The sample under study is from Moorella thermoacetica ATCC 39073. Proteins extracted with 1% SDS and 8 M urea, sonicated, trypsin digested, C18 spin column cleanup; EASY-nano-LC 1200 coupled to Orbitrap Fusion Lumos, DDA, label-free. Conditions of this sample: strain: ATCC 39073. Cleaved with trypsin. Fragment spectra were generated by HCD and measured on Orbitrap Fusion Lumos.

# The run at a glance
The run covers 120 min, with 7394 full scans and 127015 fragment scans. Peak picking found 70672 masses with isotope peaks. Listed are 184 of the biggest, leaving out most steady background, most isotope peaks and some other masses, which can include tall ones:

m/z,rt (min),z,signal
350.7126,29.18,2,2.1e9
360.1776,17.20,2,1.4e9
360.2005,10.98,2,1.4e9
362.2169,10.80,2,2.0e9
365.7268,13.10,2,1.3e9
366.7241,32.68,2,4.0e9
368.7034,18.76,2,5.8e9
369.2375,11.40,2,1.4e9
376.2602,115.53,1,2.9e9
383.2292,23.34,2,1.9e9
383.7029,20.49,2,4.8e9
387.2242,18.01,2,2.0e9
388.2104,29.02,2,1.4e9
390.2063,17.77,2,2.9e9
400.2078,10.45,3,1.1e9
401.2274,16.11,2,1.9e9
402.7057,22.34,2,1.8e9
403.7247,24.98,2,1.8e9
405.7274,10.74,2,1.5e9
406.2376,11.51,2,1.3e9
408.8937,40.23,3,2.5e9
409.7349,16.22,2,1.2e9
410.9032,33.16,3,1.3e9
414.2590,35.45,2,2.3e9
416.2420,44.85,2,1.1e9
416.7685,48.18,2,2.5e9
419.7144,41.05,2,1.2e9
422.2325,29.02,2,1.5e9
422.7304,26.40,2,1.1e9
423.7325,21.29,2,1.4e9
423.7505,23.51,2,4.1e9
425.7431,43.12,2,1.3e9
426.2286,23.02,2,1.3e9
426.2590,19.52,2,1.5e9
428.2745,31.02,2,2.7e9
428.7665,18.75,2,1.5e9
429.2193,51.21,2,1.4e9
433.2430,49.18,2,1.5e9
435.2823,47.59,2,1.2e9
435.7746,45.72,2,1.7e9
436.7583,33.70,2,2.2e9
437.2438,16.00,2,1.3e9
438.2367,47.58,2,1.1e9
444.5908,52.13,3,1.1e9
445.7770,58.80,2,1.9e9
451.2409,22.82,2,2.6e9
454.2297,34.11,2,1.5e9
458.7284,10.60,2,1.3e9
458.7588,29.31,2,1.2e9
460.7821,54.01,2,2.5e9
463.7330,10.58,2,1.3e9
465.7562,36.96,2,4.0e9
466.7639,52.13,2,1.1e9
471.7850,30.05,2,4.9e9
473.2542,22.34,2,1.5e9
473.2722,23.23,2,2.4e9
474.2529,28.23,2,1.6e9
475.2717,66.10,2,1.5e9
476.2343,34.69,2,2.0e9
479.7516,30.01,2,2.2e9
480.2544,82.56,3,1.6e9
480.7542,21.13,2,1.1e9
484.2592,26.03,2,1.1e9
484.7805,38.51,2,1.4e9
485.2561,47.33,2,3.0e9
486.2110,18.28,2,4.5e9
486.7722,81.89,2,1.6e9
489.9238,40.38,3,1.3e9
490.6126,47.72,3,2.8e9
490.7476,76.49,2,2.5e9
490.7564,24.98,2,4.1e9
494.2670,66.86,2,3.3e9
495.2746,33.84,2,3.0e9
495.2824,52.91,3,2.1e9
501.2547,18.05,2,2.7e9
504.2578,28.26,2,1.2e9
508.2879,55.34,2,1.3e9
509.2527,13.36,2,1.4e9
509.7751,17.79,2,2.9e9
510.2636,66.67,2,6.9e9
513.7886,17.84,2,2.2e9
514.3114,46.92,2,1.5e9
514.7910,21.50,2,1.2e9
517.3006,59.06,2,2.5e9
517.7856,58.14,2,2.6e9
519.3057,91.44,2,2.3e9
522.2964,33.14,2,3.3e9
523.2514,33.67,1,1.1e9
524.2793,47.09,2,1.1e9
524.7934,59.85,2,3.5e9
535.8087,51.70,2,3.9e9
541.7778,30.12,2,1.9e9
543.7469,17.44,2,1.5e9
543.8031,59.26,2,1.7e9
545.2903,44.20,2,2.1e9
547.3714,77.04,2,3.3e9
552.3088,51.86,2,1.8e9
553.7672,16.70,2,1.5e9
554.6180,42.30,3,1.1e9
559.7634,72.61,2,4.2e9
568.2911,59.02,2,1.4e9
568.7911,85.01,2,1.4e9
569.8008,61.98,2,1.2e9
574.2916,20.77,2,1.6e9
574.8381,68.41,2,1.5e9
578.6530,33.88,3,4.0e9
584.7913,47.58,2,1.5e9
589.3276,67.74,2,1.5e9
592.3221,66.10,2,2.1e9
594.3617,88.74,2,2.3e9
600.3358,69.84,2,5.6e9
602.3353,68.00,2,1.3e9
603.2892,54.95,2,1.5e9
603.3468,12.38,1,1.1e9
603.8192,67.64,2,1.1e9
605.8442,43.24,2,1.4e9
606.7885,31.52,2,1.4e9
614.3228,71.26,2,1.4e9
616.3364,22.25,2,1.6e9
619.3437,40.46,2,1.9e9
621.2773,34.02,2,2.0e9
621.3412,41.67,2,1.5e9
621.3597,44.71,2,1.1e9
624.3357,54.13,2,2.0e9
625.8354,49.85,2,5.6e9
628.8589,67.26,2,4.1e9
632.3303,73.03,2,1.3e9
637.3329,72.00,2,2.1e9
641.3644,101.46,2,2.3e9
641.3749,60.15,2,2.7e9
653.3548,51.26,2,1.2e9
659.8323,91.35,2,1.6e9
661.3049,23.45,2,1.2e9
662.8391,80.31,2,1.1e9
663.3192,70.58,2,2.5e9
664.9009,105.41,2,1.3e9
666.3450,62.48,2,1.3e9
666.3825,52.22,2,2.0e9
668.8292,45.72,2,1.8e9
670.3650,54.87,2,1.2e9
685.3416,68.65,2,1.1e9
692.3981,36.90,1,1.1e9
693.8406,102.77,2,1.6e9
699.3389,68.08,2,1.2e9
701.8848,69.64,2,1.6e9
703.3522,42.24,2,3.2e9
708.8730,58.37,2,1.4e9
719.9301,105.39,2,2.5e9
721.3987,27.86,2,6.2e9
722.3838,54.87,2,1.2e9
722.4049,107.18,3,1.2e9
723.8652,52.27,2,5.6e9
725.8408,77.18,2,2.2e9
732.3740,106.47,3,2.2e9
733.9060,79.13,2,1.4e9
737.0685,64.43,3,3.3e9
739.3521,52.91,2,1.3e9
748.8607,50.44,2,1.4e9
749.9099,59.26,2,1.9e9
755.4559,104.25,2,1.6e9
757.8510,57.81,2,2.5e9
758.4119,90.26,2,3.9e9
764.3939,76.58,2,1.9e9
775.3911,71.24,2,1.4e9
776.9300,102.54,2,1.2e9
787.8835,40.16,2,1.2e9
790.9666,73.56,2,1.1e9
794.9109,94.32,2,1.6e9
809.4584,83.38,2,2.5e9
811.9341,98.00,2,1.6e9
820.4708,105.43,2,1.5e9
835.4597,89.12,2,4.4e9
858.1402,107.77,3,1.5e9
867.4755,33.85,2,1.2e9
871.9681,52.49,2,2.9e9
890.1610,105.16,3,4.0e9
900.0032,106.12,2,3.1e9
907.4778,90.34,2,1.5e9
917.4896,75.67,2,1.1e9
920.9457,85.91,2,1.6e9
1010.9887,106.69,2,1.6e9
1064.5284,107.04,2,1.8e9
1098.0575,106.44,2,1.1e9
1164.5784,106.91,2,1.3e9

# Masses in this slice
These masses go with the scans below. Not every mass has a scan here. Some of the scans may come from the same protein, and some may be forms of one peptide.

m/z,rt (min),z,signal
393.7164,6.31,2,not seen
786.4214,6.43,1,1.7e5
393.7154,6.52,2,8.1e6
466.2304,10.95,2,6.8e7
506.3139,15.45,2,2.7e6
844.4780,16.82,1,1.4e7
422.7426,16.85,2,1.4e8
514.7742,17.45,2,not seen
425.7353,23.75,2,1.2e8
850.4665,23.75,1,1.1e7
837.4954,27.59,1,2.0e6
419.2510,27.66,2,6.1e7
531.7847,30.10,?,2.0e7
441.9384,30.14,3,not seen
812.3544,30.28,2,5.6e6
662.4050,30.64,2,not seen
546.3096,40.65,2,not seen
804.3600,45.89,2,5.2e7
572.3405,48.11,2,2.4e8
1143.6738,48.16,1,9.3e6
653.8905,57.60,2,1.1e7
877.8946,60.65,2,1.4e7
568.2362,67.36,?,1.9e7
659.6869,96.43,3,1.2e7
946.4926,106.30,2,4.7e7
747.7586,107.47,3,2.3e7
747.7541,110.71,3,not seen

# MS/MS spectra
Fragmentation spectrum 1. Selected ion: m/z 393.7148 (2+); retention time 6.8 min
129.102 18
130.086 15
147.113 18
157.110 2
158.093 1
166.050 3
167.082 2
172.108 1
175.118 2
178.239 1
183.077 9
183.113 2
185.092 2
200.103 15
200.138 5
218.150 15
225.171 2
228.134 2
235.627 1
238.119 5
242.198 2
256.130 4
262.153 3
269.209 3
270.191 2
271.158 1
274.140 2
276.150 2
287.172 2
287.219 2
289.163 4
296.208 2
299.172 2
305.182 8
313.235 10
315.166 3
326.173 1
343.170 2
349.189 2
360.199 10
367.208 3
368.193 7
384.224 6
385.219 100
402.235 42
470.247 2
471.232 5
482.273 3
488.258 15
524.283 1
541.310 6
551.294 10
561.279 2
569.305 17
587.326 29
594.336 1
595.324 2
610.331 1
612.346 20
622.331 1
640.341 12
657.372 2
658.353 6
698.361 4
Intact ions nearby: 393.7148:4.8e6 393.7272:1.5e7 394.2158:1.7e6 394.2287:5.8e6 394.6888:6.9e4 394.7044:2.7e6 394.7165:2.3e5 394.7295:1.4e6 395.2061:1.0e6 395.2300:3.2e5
Fragment assignments: 175.12 [y1], 289.16 [y3], 360.20 [y4], 488.26 [y5], 587.33 [y6], 200.10 [b2], 299.17 [b3], 157.11 [y1-H2O], 158.09 [y1-NH3], 343.17 [y4-NH3], 471.23 [y5-NH3], 698.36 [y7-NH3], 183.08 [b2-NH3], 172.11 [a2]
Likeliest peptide: AQVQAGGR, 99%
Further peaks fit a co-eluting peptide: RIDPSAK (2+, m/z 393.73): 147.11 [y1], 218.15 [y2], 270.19 [b2], 305.18 [y3], 385.22 [b3], 402.24 [y4], 482.27 [b4], 569.31 [b5], 640.34 [b6]

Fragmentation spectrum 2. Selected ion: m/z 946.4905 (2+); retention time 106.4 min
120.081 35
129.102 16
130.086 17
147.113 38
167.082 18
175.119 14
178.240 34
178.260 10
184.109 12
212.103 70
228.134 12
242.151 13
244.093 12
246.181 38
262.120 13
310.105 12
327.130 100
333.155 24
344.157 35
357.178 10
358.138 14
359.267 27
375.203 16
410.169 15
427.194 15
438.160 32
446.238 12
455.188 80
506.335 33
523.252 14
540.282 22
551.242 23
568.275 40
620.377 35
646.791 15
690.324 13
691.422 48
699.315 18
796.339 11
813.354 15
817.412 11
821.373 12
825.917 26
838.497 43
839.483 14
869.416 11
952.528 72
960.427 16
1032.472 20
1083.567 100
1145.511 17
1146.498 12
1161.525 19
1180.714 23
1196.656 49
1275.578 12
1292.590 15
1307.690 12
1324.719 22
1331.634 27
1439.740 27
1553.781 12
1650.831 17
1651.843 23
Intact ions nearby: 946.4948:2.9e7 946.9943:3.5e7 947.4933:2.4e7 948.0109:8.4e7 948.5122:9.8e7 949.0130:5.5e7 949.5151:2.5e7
Fragment assignments: 147.11 [y1], 246.18 [y2], 359.27 [y3], 506.34 [y4], 620.38 [y5], 691.42 [y6], 838.50 [y7], 952.53 [y8], 1083.57 [y9], 1196.66 [y10], 1324.72 [y11], 1439.74 [y12], 1553.78 [y13], 1650.83 [y14], 825.92 [y14 2+], 242.15 [b3], 568.28 [b6], 129.10 [y1-H2O], 130.09 [y1-NH3], 1307.69 [y11-NH3], 817.41 [y14-NH3 2+], 551.24 [b6-NH3], 540.28 [a6], 184.11 [internal-PN-CO], 212.10 [internal-PN], 244.09 [internal-DQ], 262.12 [internal-NF], 327.13 [internal-PND], 333.16 [internal-NFA], 357.18 [internal-DQL], 358.14 [internal-NDQ], 375.20 [internal-NFL], 446.24 [internal-ANFL], 455.19 [internal-PNDQ], 699.32 [internal-PNDQLM], 120.08 [imm. F], 1651.84 [y14 M+1]
Likeliest peptide: AGIPNDQLMNFANFLVK, 99%

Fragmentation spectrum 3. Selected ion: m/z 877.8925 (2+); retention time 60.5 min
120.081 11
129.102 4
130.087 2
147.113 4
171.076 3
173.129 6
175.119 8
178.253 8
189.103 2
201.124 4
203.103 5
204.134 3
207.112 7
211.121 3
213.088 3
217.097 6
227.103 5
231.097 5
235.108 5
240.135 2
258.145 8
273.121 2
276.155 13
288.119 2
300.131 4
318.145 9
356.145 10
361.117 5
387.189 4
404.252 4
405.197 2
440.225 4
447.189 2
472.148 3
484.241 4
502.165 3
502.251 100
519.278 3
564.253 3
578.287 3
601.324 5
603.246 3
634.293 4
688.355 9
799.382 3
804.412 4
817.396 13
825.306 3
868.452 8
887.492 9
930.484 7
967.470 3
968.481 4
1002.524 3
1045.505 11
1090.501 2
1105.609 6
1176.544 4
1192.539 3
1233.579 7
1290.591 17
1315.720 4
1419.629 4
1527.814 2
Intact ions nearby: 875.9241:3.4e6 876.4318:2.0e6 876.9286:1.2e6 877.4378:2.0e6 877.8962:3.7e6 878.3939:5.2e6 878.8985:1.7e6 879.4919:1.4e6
Fragment assignments: 147.11 [y1], 276.16 [y2], 405.20 [y3], 502.25 [y4], 601.32 [y5], 688.36 [y6], 817.40 [y7], 930.48 [y8], 1045.51 [y9], 1176.54 [y10], 1233.58 [y11], 1290.59 [y12], 1419.63 [y13], 235.11 [b2], 825.31 [b8], 129.10 [y1-H2O], 130.09 [y1-NH3], 258.15 [y2-H2O], 387.19 [y3-H2O], 484.24 [y4-H2O], 799.38 [y7-H2O], 217.10 [b2-H2O], 318.15 [b3-H2O], 447.19 [b4-H2O], 207.11 [a2], 203.10 [internal-TE-CO], 213.09 [internal-TE-H2O], 227.10 [internal-PE], 231.10 [internal-TE], 288.12 [internal-TEG], 356.15 [internal-PEE], 361.12 [internal-GGMD], 120.08 [imm. F]
Likeliest peptide: FSTEGGMDIESVPEEK, 99%

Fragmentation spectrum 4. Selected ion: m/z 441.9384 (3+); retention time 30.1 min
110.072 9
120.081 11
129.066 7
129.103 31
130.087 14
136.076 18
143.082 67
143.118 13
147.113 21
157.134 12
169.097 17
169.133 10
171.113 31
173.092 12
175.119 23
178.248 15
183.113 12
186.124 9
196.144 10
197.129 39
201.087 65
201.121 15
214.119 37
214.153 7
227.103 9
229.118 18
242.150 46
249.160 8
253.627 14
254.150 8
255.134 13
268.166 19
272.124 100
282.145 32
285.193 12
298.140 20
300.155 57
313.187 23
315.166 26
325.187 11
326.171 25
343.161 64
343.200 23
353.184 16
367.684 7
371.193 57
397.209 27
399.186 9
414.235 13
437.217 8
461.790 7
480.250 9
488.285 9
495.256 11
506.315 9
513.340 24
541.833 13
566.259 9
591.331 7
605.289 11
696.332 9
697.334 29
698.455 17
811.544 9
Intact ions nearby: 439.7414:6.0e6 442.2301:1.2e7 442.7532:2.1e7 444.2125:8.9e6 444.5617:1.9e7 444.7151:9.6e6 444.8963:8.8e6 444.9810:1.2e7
Fragment assignments: 147.11 [y1], 513.34 [y5], 698.46 [y7], 811.54 [y8], 506.32 [y10 2+], 541.83 [y11 2+], 242.15 [b2], 313.19 [b3], 129.10 [y1-H2O], 130.09 [y1-NH3], 461.79 [y9-H2O 2+], 495.26 [b5-H2O], 214.15 [a2], 285.19 [a3]
Likeliest peptide: QIAAELGKPVAVK, 99%

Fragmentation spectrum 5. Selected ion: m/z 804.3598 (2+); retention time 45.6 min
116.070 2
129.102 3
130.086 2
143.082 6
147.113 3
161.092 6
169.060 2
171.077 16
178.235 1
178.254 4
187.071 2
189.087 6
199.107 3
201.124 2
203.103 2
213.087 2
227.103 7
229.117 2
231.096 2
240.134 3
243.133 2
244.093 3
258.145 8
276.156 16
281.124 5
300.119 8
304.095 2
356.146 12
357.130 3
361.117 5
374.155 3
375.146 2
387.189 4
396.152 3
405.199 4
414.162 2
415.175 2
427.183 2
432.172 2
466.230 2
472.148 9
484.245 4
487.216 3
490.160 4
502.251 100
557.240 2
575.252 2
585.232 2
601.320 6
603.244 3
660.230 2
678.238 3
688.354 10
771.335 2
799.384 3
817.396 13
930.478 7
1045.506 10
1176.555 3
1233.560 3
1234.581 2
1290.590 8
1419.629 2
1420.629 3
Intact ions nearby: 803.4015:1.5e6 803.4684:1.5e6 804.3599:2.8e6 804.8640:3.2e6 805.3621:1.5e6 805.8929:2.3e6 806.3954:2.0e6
Relative to scan 3, this peptide measures about 147.07 Da lighter. The peaks in common include that scan's y6, y7, y8, y9, y10, y11, y12 and y13. Shifted by that mass: that scan's b8 to 678.24 (b7 here).
Fragment assignments: 147.11 [y1], 276.16 [y2], 405.20 [y3], 502.25 [y4], 601.32 [y5], 688.35 [y6], 817.40 [y7], 930.48 [y8], 1045.51 [y9], 1176.56 [y10], 1233.56 [y11], 1290.59 [y12], 1419.63 [y13], 189.09 [b2], 375.15 [b4], 432.17 [b5], 678.24 [b7], 129.10 [y1-H2O], 130.09 [y1-NH3], 258.15 [y2-H2O], 387.19 [y3-H2O], 484.25 [y4-H2O], 799.38 [y7-H2O], 171.08 [b2-H2O], 300.12 [b3-H2O], 414.16 [b5-H2O], 660.23 [b7-H2O], 161.09 [a2], 169.06 [internal-EG-H2O], 187.07 [internal-EG], 199.11 [internal-PE-CO], 201.12 [internal-DI-CO], 203.10 [internal-TE-CO], 213.09 [internal-TE-H2O], 227.10 [internal-PE], 229.12 [internal-DI], 231.10 [internal-TE], 243.13 [internal-IE], 244.09 [internal-EGG], 304.10 [internal-GMD], 356.15 [internal-PEE], 361.12 [internal-GGMD], 1420.63 [y13 M+1]
Likeliest peptide: STEGGMDIESVPEEK, 99%

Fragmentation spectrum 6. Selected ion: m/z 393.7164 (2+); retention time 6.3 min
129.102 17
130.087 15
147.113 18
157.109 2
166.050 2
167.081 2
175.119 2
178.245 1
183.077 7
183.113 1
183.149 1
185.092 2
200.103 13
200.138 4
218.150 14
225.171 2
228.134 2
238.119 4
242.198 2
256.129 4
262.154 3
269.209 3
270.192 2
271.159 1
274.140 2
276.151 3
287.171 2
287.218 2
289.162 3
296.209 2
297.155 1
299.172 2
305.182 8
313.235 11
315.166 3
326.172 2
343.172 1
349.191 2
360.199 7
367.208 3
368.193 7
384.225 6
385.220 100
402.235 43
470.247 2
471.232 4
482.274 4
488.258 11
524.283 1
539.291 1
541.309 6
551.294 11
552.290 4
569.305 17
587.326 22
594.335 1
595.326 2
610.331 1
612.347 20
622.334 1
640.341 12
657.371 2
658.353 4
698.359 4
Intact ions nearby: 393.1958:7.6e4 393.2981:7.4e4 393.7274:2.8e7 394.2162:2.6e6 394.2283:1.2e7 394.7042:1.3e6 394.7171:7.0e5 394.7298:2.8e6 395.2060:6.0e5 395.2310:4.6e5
Same precursor as scan 1 and at about the same time. Recurring here: scan 1's b2, b3, y1, y3, y4, y5 and y6.
Fragment assignments: 175.12 [y1], 289.16 [y3], 360.20 [y4], 488.26 [y5], 587.33 [y6], 200.10 [b2], 299.17 [b3], 157.11 [y1-H2O], 343.17 [y4-NH3], 471.23 [y5-NH3], 698.36 [y7-NH3], 183.08 [b2-NH3]
Likeliest peptide: AQVQAGGR, 99%
Further peaks fit a co-eluting peptide: RIDPSAK (2+, m/z 393.73): 147.11 [y1], 218.15 [y2], 270.19 [b2], 305.18 [y3], 385.22 [b3], 402.24 [y4], 482.27 [b4], 569.31 [b5], 640.34 [b6]

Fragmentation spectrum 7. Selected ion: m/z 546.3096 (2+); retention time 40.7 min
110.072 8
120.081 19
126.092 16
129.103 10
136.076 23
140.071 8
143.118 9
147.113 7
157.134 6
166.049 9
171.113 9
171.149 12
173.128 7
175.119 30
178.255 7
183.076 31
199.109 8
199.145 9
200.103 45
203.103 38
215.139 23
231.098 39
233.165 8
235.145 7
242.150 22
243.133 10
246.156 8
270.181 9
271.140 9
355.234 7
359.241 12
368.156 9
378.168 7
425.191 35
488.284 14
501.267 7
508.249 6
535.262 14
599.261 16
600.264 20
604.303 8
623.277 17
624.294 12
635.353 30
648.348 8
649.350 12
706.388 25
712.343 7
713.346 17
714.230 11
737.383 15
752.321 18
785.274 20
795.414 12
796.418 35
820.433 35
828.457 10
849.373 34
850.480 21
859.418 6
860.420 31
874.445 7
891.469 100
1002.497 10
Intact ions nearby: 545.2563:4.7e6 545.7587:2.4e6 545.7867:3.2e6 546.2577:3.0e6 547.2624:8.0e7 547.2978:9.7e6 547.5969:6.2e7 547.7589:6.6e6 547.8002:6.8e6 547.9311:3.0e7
Fragment assignments: 147.11 [y1], 624.29 [y5], 737.38 [y6], 242.15 [b2], 355.23 [b3], 129.10 [y1-H2O], 136.08 [imm. Y]
Likeliest peptide: [Acetyl]-AKLLEYQGK, 65%; else AK[Acetyl]LLEYQGK, 25%
Positional isomers that this scan does not fully resolve.
Further peaks fit a co-eluting peptide: AQANAFELAR (2+, m/z 545.79): 175.12 [y1], 200.10 [b2], 246.16 [y2], 271.14 [b3], 359.24 [y3], 488.28 [y4], 635.35 [y5], 706.39 [y6], 820.43 [y7], 891.47 [y8]

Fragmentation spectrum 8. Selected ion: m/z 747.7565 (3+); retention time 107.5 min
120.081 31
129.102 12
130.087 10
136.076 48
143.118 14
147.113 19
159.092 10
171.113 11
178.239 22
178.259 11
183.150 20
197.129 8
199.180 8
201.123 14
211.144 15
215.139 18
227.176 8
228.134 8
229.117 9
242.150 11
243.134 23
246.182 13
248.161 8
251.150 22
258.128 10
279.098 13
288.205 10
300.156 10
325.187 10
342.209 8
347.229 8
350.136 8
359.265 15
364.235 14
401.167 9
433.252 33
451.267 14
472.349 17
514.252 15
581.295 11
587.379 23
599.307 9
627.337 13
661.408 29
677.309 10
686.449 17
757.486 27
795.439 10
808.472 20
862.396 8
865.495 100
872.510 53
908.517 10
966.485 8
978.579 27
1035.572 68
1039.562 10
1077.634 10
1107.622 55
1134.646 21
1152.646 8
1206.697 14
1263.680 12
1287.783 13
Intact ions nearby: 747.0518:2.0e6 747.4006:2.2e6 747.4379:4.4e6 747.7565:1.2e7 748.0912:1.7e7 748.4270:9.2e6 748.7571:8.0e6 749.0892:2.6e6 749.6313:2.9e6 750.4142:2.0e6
Fragment assignments: 147.11 [y1], 246.18 [y2], 359.27 [y3], 472.35 [y4], 587.38 [y5], 686.45 [y6], 757.49 [y7], 872.51 [y8], 1035.57 [y9], 1134.65 [y10], 1263.68 [y11], 251.15 [b2], 364.24 [b3], 451.27 [b4], 661.41 [b6], 808.47 [b7], 865.50 [b8], 433.25 [b8 2+], 978.58 [b9], 1107.62 [b10], 1206.70 [b11], 129.10 [y1-H2O], 130.09 [y1-NH3], 143.12 [internal-GL-CO], 171.11 [internal-GL], 183.15 [internal-PL-CO], 199.18 [internal-LL-CO], 201.12 [internal-IS], 211.14 [internal-PL], 215.14 [internal-LE-CO], 227.18 [internal-LL], 229.12 [internal-EV], 243.13 [internal-LE], 279.10 [internal-YD], 300.16 [internal-GLE], 350.14 [internal-YDA], 401.17 [internal-DAVD], 120.08 [imm. F], 136.08 [imm. Y]
Likeliest peptide: LHISPLFGLEVYDAVDLLVK, 99%

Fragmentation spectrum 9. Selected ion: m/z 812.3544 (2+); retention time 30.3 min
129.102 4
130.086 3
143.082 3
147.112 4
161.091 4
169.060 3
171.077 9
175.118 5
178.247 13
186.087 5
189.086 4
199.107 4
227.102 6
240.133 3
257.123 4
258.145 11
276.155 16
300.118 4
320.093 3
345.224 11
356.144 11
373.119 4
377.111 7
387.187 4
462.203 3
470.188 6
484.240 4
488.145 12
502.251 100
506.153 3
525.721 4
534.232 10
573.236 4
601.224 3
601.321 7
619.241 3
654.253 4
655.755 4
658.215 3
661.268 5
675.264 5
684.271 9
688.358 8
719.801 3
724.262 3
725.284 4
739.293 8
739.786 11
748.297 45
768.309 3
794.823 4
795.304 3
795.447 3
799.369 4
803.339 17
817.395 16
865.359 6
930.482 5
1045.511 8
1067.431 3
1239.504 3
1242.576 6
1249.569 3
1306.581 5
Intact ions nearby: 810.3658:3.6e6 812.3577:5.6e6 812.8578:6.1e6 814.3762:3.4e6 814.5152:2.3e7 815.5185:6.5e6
Against scan 5, the neutral mass is about 15.99 Da heavier. The peaks in common include scan 5's y1, y2, y4, y5, y6, y7, y8 and y9. Moved by the same mass: scan 5's y11 to 1249.57, y12 to 1306.58.
Fragment assignments: 147.11 [y1], 276.16 [y2], 502.25 [y4], 601.32 [y5], 688.36 [y6], 817.40 [y7], 930.48 [y8], 1045.51 [y9], 1249.57 [y11], 1306.58 [y12], 189.09 [b2], 129.10 [y1-H2O], 130.09 [y1-NH3], 258.15 [y2-H2O], 387.19 [y3-H2O], 484.24 [y4-H2O], 799.37 [y7-H2O], 171.08 [b2-H2O], 300.12 [b3-H2O], 161.09 [a2], 803.34 [precursor-H2O 2+], 199.11 [internal-PE-CO], 227.10 [internal-PE], 320.09 [internal-GM[Oxidation]D], 356.14 [internal-PEE], 377.11 [internal-GGM[Oxidation]D]
Likeliest peptide: STEGGM[Oxidation]DIESVPEEK, 99%

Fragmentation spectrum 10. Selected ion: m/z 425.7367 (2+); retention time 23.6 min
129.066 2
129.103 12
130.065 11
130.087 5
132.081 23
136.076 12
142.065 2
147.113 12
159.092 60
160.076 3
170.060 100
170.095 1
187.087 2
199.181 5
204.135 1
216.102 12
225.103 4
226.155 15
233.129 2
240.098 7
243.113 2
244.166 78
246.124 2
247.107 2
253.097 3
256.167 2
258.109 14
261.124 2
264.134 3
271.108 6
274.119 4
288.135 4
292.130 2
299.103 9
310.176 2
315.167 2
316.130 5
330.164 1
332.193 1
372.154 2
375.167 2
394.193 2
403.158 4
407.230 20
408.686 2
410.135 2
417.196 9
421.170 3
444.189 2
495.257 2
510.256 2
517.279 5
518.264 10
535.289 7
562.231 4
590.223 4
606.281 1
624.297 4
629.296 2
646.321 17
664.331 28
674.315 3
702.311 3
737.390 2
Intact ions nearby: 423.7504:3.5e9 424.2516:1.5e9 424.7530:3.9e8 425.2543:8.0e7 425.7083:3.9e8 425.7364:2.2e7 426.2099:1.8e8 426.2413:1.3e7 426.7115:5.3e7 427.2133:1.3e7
Fragment assignments: 147.11 [y1], 204.14 [y2], 332.19 [y3], 495.26 [y4], 624.30 [y5], 737.39 [y6], 129.10 [y1-H2O], 130.09 [y1-NH3], 315.17 [y3-NH3], 199.18 [a2], 136.08 [imm. Y]
Likeliest peptide: LLEYQGK, 90%

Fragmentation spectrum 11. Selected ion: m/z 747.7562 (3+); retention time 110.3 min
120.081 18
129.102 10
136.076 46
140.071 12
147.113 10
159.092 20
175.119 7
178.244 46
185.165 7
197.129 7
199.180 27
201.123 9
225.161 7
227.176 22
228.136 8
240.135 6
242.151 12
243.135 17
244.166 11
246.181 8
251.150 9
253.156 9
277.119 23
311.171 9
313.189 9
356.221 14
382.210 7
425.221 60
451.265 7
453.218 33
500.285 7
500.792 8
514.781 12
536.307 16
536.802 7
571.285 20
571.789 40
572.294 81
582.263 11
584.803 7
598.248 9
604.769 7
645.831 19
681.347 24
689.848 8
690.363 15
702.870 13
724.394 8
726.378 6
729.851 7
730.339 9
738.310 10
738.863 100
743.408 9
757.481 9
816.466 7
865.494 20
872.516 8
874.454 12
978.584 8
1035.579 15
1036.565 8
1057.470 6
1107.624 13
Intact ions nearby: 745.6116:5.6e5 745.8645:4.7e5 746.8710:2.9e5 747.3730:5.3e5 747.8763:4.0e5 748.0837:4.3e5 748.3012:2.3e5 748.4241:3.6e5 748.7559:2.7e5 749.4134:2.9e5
Same precursor as scan 8, but 3 min later. Shared peaks include scan 8's b8, b9, b10, y1, y2, y7, y8 and y9.
Fragment assignments: 147.11 [y1], 246.18 [y2], 757.48 [y7], 872.52 [y8], 1035.58 [y9], 251.15 [b2], 451.27 [b4], 865.49 [b8], 978.58 [b9], 1107.62 [b10], 129.10 [y1-H2O], 120.08 [imm. F], 136.08 [imm. Y]
Likeliest peptide: LHISPLFGLEVYDAVDLLVK, 99%

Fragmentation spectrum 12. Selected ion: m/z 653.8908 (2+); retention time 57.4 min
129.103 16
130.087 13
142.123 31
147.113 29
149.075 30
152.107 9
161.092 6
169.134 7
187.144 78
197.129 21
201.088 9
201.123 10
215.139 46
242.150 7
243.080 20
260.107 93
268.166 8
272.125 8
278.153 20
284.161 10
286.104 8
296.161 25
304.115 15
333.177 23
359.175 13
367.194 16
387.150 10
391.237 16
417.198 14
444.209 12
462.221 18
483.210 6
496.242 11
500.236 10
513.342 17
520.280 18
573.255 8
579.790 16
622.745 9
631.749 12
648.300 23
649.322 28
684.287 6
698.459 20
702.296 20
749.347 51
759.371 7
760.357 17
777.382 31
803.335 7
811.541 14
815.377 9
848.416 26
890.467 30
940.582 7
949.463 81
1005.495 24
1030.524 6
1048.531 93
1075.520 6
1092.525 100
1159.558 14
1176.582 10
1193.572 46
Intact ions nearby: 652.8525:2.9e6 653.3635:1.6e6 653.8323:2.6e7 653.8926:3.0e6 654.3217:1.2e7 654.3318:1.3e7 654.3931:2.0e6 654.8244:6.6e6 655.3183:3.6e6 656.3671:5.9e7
Relative to scan 4, this peptide measures about 17.03 Da lighter. The peaks in common include that scan's y1, y5, y7 and y8. Moved by the same mass: scan 4's b3 to 296.16.
Fragment assignments: 147.11 [y1], 513.34 [y5], 698.46 [y7], 811.54 [y8], 940.58 [y9], 296.16 [b3], 367.19 [b4], 496.24 [b5], 129.10 [y1-H2O], 130.09 [y1-NH3], 278.15 [b3-H2O], 649.32 [b7-NH3], 197.13 [a2], 268.17 [a3]
Likeliest peptide: [Gln->pyro-Glu]-QIAAELGKPVAVK, 99%
Further peaks fit a co-eluting peptide: ITSDLQEEIMK (2+, m/z 653.83): 215.14 [b2], 391.24 [y3], 417.20 [b4], 520.28 [y4], 777.38 [y6], 890.47 [y7], 1005.50 [y8], 1092.53 [y9], 1193.57 [y10]

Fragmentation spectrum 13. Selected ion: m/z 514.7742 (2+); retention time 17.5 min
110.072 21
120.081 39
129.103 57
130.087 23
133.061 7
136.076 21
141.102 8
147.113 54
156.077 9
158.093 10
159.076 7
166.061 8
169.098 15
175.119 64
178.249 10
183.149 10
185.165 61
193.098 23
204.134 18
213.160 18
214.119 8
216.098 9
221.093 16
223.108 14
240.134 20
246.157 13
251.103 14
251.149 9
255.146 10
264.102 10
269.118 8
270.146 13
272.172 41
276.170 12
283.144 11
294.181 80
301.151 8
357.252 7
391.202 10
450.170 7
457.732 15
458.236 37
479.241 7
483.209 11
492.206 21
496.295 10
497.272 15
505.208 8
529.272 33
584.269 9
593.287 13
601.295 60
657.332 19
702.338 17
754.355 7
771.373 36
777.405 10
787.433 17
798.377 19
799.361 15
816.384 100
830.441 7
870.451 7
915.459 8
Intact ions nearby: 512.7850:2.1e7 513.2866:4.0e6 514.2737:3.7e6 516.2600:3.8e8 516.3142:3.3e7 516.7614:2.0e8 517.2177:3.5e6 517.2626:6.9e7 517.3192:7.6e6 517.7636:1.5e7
Fragment assignments: 175.12 [y1], 246.16 [y2], 601.30 [y5], 301.15 [y5 2+], 702.34 [y6], 816.38 [y7], 915.46 [y8], 458.24 [y8 2+], 213.16 [b2], 158.09 [y1-NH3], 584.27 [y5-NH3], 798.38 [y7-H2O], 799.36 [y7-NH3], 185.17 [a2]
Likeliest peptide: LVNTPEEAR, 99%

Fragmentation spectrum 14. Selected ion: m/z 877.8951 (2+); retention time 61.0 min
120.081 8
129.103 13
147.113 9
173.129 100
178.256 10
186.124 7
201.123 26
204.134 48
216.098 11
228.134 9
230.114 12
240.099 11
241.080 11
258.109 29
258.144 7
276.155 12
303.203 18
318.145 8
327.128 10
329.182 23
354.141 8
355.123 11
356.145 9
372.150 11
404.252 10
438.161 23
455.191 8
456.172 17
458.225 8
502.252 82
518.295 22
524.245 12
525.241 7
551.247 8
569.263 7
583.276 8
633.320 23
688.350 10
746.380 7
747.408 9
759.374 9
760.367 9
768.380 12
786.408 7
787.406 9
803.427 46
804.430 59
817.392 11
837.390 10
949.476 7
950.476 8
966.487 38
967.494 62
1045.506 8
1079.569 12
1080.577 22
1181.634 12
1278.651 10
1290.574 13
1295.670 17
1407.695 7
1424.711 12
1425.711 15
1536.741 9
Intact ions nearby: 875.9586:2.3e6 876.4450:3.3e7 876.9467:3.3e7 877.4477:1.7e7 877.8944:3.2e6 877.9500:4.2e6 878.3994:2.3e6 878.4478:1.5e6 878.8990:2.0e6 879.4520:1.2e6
The same precursor as scan 3. Shared peaks include that scan's y1, y2, y4, y6, y7, y9 and y12.
Fragment assignments: 147.11 [y1], 276.16 [y2], 502.25 [y4], 688.35 [y6], 817.39 [y7], 1045.51 [y9], 1290.57 [y12], 129.10 [y1-H2O], 258.14 [y2-H2O], 318.15 [b3-H2O], 120.08 [imm. F]
Likeliest peptide: FSTEGGMDIESVPEEK, 90%

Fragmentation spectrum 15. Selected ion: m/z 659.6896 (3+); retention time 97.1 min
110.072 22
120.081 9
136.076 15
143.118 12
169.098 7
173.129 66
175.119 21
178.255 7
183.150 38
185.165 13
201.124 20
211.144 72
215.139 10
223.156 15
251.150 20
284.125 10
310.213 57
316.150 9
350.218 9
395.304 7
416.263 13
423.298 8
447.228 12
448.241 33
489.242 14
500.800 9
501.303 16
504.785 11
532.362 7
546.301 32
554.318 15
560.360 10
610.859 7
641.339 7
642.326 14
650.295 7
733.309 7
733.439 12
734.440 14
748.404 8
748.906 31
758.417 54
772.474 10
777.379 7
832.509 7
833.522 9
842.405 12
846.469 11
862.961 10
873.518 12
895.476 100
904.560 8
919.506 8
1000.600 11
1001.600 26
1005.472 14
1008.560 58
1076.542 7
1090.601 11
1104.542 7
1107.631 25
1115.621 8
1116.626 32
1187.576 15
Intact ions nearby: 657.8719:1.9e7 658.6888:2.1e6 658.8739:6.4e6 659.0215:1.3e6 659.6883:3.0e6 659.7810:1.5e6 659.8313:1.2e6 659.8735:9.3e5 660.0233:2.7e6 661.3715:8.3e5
Fragment assignments: 175.12 [y1], 447.23 [y4], 546.30 [y5], 772.47 [y7], 873.52 [y8], 842.41 [b7], 1005.47 [b8], 1104.54 [b9], 641.34 [y11-NH3 2+], 1187.58 [b10-H2O], 201.12 [a2], 1076.54 [a9], 110.07 [imm. H], 136.08 [imm. Y]
Likeliest peptide: LDIAHEYYVTIIVNSAR, 90%

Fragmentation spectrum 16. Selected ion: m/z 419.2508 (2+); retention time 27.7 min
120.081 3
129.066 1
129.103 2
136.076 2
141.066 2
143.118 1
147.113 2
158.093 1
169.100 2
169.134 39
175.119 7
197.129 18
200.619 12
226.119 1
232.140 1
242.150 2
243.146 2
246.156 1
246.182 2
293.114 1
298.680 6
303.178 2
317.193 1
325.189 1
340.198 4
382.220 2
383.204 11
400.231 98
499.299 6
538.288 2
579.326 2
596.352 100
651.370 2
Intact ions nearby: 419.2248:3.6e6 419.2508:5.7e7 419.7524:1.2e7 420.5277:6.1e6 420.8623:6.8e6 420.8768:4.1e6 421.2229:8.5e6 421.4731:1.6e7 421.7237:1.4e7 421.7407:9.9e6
Fragment assignments: 175.12 [y1], 232.14 [y2], 303.18 [y3], 400.23 [y4], 200.62 [y4 2+], 499.30 [y5], 596.35 [y6], 298.68 [y6 2+], 129.07 [b2], 242.15 [b3], 158.09 [y1-NH3], 382.22 [y4-H2O], 383.20 [y4-NH3], 579.33 [y6-NH3], 169.13 [internal-PV-CO], 197.13 [internal-PV], 226.12 [internal-PAG], 325.19 [internal-VPAG]
Likeliest peptide: AGIPVPAGR, 99%

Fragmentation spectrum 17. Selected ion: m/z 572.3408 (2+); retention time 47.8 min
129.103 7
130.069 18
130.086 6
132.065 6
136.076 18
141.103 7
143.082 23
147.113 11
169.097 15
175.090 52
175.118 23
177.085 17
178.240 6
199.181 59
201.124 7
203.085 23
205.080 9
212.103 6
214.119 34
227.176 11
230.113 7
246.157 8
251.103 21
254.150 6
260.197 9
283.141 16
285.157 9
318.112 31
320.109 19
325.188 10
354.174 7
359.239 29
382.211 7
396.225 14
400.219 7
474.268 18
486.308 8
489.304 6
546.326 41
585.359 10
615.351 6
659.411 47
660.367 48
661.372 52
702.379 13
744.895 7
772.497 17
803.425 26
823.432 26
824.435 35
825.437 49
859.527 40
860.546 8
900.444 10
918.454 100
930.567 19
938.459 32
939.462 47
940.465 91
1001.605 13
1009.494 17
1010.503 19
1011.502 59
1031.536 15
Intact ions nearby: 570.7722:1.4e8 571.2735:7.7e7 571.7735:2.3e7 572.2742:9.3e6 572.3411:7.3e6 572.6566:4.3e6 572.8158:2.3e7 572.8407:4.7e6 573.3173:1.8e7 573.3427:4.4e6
Fragment assignments: 147.11 [y1], 260.20 [y2], 489.30 [y4], 546.33 [y5], 659.41 [y6], 772.50 [y7], 859.53 [y8], 930.57 [y9], 1001.61 [y10], 143.08 [b2], 214.12 [b3], 285.16 [b4], 129.10 [y1-H2O], 130.09 [y1-NH3], 354.17 [b5-H2O]
Likeliest peptide: AAAASILGTQIK, 99%
Further peaks fit a co-eluting peptide: MADYSVDIAR (2+, m/z 570.77): 175.12 [y1], 203.09 [b2], 246.16 [y2], 318.11 [b3], 359.24 [y3], 474.27 [y4], 660.37 [y6], 823.43 [y7], 938.46 [y8], 1009.49 [y9]

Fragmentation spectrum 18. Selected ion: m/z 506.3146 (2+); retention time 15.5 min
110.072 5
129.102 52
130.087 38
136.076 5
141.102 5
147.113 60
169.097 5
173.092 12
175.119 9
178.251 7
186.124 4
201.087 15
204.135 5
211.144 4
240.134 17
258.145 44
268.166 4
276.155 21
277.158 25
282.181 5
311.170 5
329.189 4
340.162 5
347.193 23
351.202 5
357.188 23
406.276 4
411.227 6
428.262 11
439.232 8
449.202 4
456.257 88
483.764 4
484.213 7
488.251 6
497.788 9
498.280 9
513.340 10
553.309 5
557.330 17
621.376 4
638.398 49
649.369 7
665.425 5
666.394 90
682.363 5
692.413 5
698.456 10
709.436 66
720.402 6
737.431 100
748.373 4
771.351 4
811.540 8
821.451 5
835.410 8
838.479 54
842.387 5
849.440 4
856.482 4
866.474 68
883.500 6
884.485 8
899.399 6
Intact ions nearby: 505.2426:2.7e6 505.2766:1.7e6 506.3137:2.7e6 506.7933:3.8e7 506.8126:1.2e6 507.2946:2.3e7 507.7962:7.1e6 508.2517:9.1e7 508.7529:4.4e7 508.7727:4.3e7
Fragment assignments: 147.11 [y1], 513.34 [y5], 698.46 [y7], 811.54 [y8], 406.28 [y8 2+], 201.09 [b2], 129.10 [y1-H2O], 130.09 [y1-NH3], 173.09 [a2]
Likeliest peptide: AELGKPVAVK, 45%; else something unlisted, 55%

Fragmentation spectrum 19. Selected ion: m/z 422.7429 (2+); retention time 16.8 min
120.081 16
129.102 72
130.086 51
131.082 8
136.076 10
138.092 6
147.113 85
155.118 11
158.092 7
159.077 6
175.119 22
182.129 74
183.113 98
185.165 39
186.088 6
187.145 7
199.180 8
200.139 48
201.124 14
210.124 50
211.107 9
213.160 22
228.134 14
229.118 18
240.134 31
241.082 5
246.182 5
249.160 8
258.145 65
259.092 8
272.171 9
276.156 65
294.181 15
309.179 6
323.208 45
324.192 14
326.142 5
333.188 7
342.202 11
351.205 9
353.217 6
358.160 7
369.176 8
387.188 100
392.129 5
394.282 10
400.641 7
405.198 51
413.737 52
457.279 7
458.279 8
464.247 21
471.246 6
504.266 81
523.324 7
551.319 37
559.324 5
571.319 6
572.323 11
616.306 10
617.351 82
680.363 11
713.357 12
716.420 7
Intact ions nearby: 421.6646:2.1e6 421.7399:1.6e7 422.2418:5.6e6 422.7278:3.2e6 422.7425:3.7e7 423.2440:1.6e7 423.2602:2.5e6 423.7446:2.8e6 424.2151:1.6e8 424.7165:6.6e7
Fragment assignments: 147.11 [y1], 276.16 [y2], 405.20 [y3], 504.27 [y4], 617.35 [y5], 309.18 [y5 2+], 716.42 [y6], 228.13 [b2], 129.10 [y1-H2O], 130.09 [y1-NH3], 258.15 [y2-H2O], 387.19 [y3-H2O], 210.12 [b2-H2O], 211.11 [b2-NH3], 323.21 [b3-H2O], 324.19 [b3-NH3], 551.32 [b5-H2O], 680.36 [b6-H2O], 200.14 [a2], 413.74 [precursor-H2O 2+], 185.17 [internal-VL-CO], 201.12 [internal-VE-CO], 213.16 [internal-VL], 229.12 [internal-VE], 241.08 [internal-EE-H2O], 259.09 [internal-EE], 342.20 [internal-LVE], 358.16 [internal-VEE], 471.25 [internal-LVEE]
Likeliest peptide: QVLVEEK, 99%

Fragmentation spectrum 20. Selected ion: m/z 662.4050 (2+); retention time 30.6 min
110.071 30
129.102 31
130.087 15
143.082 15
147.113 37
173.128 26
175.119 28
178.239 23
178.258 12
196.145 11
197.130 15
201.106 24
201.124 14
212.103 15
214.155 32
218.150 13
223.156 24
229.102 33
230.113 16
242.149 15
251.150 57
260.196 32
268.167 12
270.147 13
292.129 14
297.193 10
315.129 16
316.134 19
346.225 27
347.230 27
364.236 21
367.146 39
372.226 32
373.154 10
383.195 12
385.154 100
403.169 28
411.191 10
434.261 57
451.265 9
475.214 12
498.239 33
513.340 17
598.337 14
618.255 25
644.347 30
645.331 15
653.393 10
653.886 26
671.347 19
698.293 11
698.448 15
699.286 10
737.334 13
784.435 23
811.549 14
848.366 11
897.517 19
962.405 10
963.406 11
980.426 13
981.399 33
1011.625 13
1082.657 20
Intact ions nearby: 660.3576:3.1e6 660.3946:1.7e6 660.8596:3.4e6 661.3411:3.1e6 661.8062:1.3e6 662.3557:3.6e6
Same neutral mass as scan 4, in a different charge state and at about the same time. Recurring here: scan 4's b2, y1, y5, y7 and y8.
Fragment assignments: 147.11 [y1], 513.34 [y5], 698.45 [y7], 811.55 [y8], 1011.63 [y10], 1082.66 [y11], 242.15 [b2], 129.10 [y1-H2O], 130.09 [y1-NH3], 214.16 [a2], 653.39 [precursor-H2O 2+], 653.89 [precursor-NH3 2+]
Likeliest peptide: QIAAELGKPVAVK, 98%

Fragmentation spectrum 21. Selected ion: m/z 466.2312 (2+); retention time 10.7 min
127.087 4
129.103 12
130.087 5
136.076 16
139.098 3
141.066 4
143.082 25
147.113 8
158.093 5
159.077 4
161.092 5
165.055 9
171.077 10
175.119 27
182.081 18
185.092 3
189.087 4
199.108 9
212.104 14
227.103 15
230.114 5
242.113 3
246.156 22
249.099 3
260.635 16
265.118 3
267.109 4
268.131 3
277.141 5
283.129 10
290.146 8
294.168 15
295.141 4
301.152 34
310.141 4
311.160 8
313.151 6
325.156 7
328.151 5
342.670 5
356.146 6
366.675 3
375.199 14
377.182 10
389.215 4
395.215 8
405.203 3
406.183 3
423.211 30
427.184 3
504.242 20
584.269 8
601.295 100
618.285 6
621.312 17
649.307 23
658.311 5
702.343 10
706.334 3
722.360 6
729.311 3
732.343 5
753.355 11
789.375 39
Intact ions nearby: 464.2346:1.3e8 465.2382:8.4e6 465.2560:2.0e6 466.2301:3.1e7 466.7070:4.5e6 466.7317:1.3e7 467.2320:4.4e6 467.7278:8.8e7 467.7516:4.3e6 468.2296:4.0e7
Fragment assignments: 175.12 [y1], 246.16 [y2], 375.20 [y3], 504.24 [y4], 601.30 [y5], 301.15 [y5 2+], 702.34 [y6], 789.38 [y7], 143.08 [b2], 230.11 [b3], 158.09 [y1-NH3], 584.27 [y5-NH3], 342.67 [y6-H2O 2+], 212.10 [b3-H2O], 313.15 [b4-H2O], 141.07 [internal-AS-H2O], 159.08 [internal-AS], 161.09 [internal-ST-CO], 171.08 [internal-ST-H2O], 189.09 [internal-ST], 199.11 [internal-TP], 227.10 [internal-PE], 310.14 [internal-TPE-H2O], 328.15 [internal-TPE], 356.15 [internal-PEE], 427.18 [internal-PEEA]
Likeliest peptide: AASTPEEAR, 90%

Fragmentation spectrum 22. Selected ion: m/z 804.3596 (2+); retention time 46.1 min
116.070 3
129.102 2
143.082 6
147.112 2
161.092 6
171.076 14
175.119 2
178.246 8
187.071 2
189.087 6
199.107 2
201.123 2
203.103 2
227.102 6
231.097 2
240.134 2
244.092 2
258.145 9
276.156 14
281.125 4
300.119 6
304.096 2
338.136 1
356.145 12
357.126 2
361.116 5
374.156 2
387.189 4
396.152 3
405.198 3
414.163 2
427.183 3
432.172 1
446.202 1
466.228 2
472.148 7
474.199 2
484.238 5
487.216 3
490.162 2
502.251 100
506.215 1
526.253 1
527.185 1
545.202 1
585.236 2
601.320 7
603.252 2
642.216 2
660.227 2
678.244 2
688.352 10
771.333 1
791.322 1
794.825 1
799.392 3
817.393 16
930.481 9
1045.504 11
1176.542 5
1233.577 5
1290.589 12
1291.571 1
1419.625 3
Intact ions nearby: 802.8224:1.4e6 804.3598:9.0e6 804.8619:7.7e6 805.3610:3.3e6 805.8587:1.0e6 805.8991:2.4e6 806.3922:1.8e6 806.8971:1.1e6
The same precursor as scan 5. Recurring here: that scan's y6, y7, y8, y9, y10, y11, y12 and y13.
Fragment assignments: 147.11 [y1], 276.16 [y2], 405.20 [y3], 502.25 [y4], 601.32 [y5], 688.35 [y6], 817.39 [y7], 930.48 [y8], 1045.50 [y9], 1176.54 [y10], 1233.58 [y11], 1290.59 [y12], 1419.63 [y13], 189.09 [b2], 432.17 [b5], 678.24 [b7], 791.32 [b8], 129.10 [y1-H2O], 258.15 [y2-H2O], 387.19 [y3-H2O], 484.24 [y4-H2O], 171.08 [b2-H2O], 300.12 [b3-H2O], 414.16 [b5-H2O], 545.20 [b6-H2O], 660.23 [b7-H2O], 161.09 [a2], 187.07 [internal-EG], 199.11 [internal-PE-CO], 203.10 [internal-TE-CO], 227.10 [internal-PE], 231.10 [internal-TE], 244.09 [internal-EGG], 304.10 [internal-GMD], 338.14 [internal-PEE-H2O], 356.15 [internal-PEE], 361.12 [internal-GGMD]
Likeliest peptide: STEGGMDIESVPEEK, 99%

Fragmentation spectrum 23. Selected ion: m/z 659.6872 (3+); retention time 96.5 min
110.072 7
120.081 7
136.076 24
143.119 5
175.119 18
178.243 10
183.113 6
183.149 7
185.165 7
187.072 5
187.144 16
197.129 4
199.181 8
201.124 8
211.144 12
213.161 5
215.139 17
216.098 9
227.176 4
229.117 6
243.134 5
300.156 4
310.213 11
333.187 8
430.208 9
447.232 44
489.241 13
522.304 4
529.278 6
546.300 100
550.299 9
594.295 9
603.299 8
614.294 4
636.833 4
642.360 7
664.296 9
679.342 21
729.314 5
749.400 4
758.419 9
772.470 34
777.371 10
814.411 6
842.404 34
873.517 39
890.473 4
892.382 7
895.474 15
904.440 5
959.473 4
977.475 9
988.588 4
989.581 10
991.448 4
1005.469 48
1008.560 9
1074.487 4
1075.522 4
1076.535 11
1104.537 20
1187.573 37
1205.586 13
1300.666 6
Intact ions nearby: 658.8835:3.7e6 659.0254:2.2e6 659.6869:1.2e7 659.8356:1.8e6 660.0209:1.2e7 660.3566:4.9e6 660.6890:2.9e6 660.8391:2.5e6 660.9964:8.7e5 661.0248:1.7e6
The same precursor as scan 15. Shared peaks include scan 15's b7, b8, b9, y1, y4, y5, y7 and y8.
Fragment assignments: 175.12 [y1], 333.19 [y3], 447.23 [y4], 546.30 [y5], 772.47 [y7], 873.52 [y8], 229.12 [b2], 550.30 [b5], 679.34 [b6], 842.40 [b7], 1005.47 [b8], 1104.54 [b9], 1205.59 [b10], 603.30 [b10 2+], 430.21 [y4-NH3], 529.28 [y5-NH3], 642.36 [y6-NH3], 1187.57 [b10-H2O], 594.30 [b10-H2O 2+], 1300.67 [b11-H2O], 201.12 [a2], 522.30 [a5], 814.41 [a7], 977.48 [a8], 185.17 [internal-IV-CO], 187.14 [internal-TI-CO], 197.13 [internal-TI-H2O], 199.18 [internal-II-CO], 213.16 [internal-IV], 215.14 [internal-TI], 227.18 [internal-II], 300.16 [internal-DIA], 110.07 [imm. H], 136.08 [imm. Y]
Likeliest peptide: LDIAHEYYVTIIVNSAR, 99%

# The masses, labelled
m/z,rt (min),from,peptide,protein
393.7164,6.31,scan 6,AQVQAGGR,Succinyl-CoA synthetase (ADP-forming) beta subunit (Q2RLF8)
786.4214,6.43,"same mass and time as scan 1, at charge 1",AQVQAGGR,Succinyl-CoA synthetase (ADP-forming) beta subunit (Q2RLF8)
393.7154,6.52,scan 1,AQVQAGGR,Succinyl-CoA synthetase (ADP-forming) beta subunit (Q2RLF8)
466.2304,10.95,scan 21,AASTPEEAR,Succinyl-CoA synthetase (ADP-forming) beta subunit (Q2RLF8)
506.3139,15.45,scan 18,AELGKPVAVK (only a guess),"Succinyl-CoA synthetase (ADP-forming) beta subunit (Q2RLF8), if the peptide is right"
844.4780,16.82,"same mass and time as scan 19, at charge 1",QVLVEEK,Succinyl-CoA synthetase (ADP-forming) beta subunit (Q2RLF8)
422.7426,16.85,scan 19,QVLVEEK,Succinyl-CoA synthetase (ADP-forming) beta subunit (Q2RLF8)
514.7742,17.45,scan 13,LVNTPEEAR,Succinyl-CoA synthetase (ADP-forming) beta subunit (Q2RLF8)
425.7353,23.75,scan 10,LLEYQGK,Succinyl-CoA synthetase (ADP-forming) beta subunit (Q2RLF8)
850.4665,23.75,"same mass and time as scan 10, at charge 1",LLEYQGK,Succinyl-CoA synthetase (ADP-forming) beta subunit (Q2RLF8)
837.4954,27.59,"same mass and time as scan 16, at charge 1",AGIPVPAGR,Succinyl-CoA synthetase (ADP-forming) beta subunit (Q2RLF8)
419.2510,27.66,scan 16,AGIPVPAGR,Succinyl-CoA synthetase (ADP-forming) beta subunit (Q2RLF8)
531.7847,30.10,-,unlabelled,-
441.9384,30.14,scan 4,QIAAELGKPVAVK,Succinyl-CoA synthetase (ADP-forming) beta subunit (Q2RLF8)
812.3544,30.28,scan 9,STEGGM[Oxidation]DIESVPEEK,Succinyl-CoA synthetase (ADP-forming) beta subunit (Q2RLF8)
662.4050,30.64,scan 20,QIAAELGKPVAVK,Succinyl-CoA synthetase (ADP-forming) beta subunit (Q2RLF8)
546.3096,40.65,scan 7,[Acetyl]-AKLLEYQGK (site uncertain),Succinyl-CoA synthetase (ADP-forming) beta subunit (Q2RLF8)
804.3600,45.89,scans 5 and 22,STEGGMDIESVPEEK,Succinyl-CoA synthetase (ADP-forming) beta subunit (Q2RLF8)
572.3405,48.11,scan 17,AAAASILGTQIK,Succinyl-CoA synthetase (ADP-forming) beta subunit (Q2RLF8)
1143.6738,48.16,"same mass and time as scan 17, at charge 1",AAAASILGTQIK,Succinyl-CoA synthetase (ADP-forming) beta subunit (Q2RLF8)
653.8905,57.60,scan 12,[Gln->pyro-Glu]-QIAAELGKPVAVK,Succinyl-CoA synthetase (ADP-forming) beta subunit (Q2RLF8)
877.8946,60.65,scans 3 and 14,FSTEGGMDIESVPEEK,Succinyl-CoA synthetase (ADP-forming) beta subunit (Q2RLF8)
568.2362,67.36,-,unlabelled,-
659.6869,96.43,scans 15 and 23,LDIAHEYYVTIIVNSAR,Succinyl-CoA synthetase (ADP-forming) beta subunit (Q2RLF8)
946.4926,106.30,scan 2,AGIPNDQLMNFANFLVK,Succinyl-CoA synthetase (ADP-forming) beta subunit (Q2RLF8)
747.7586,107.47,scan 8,LHISPLFGLEVYDAVDLLVK,Succinyl-CoA synthetase (ADP-forming) beta subunit (Q2RLF8)
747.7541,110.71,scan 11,LHISPLFGLEVYDAVDLLVK,Succinyl-CoA synthetase (ADP-forming) beta subunit (Q2RLF8)

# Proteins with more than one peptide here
- Scans 1, 2, 3, 4, 5, 6, 7, 8, 9, 10, 11, 12, 13, 14, 15, 16, 17, 19, 20, 21, 22 and 23: 14 peptides of Succinyl-CoA synthetase (ADP-forming) beta subunit (Moth_0397, Q2RLF8). These scans cover residues 2-10, 16-54, 62-82, 88-111, 120-135 and 139-175 of its 417 residues. Scan 18 may belong here too.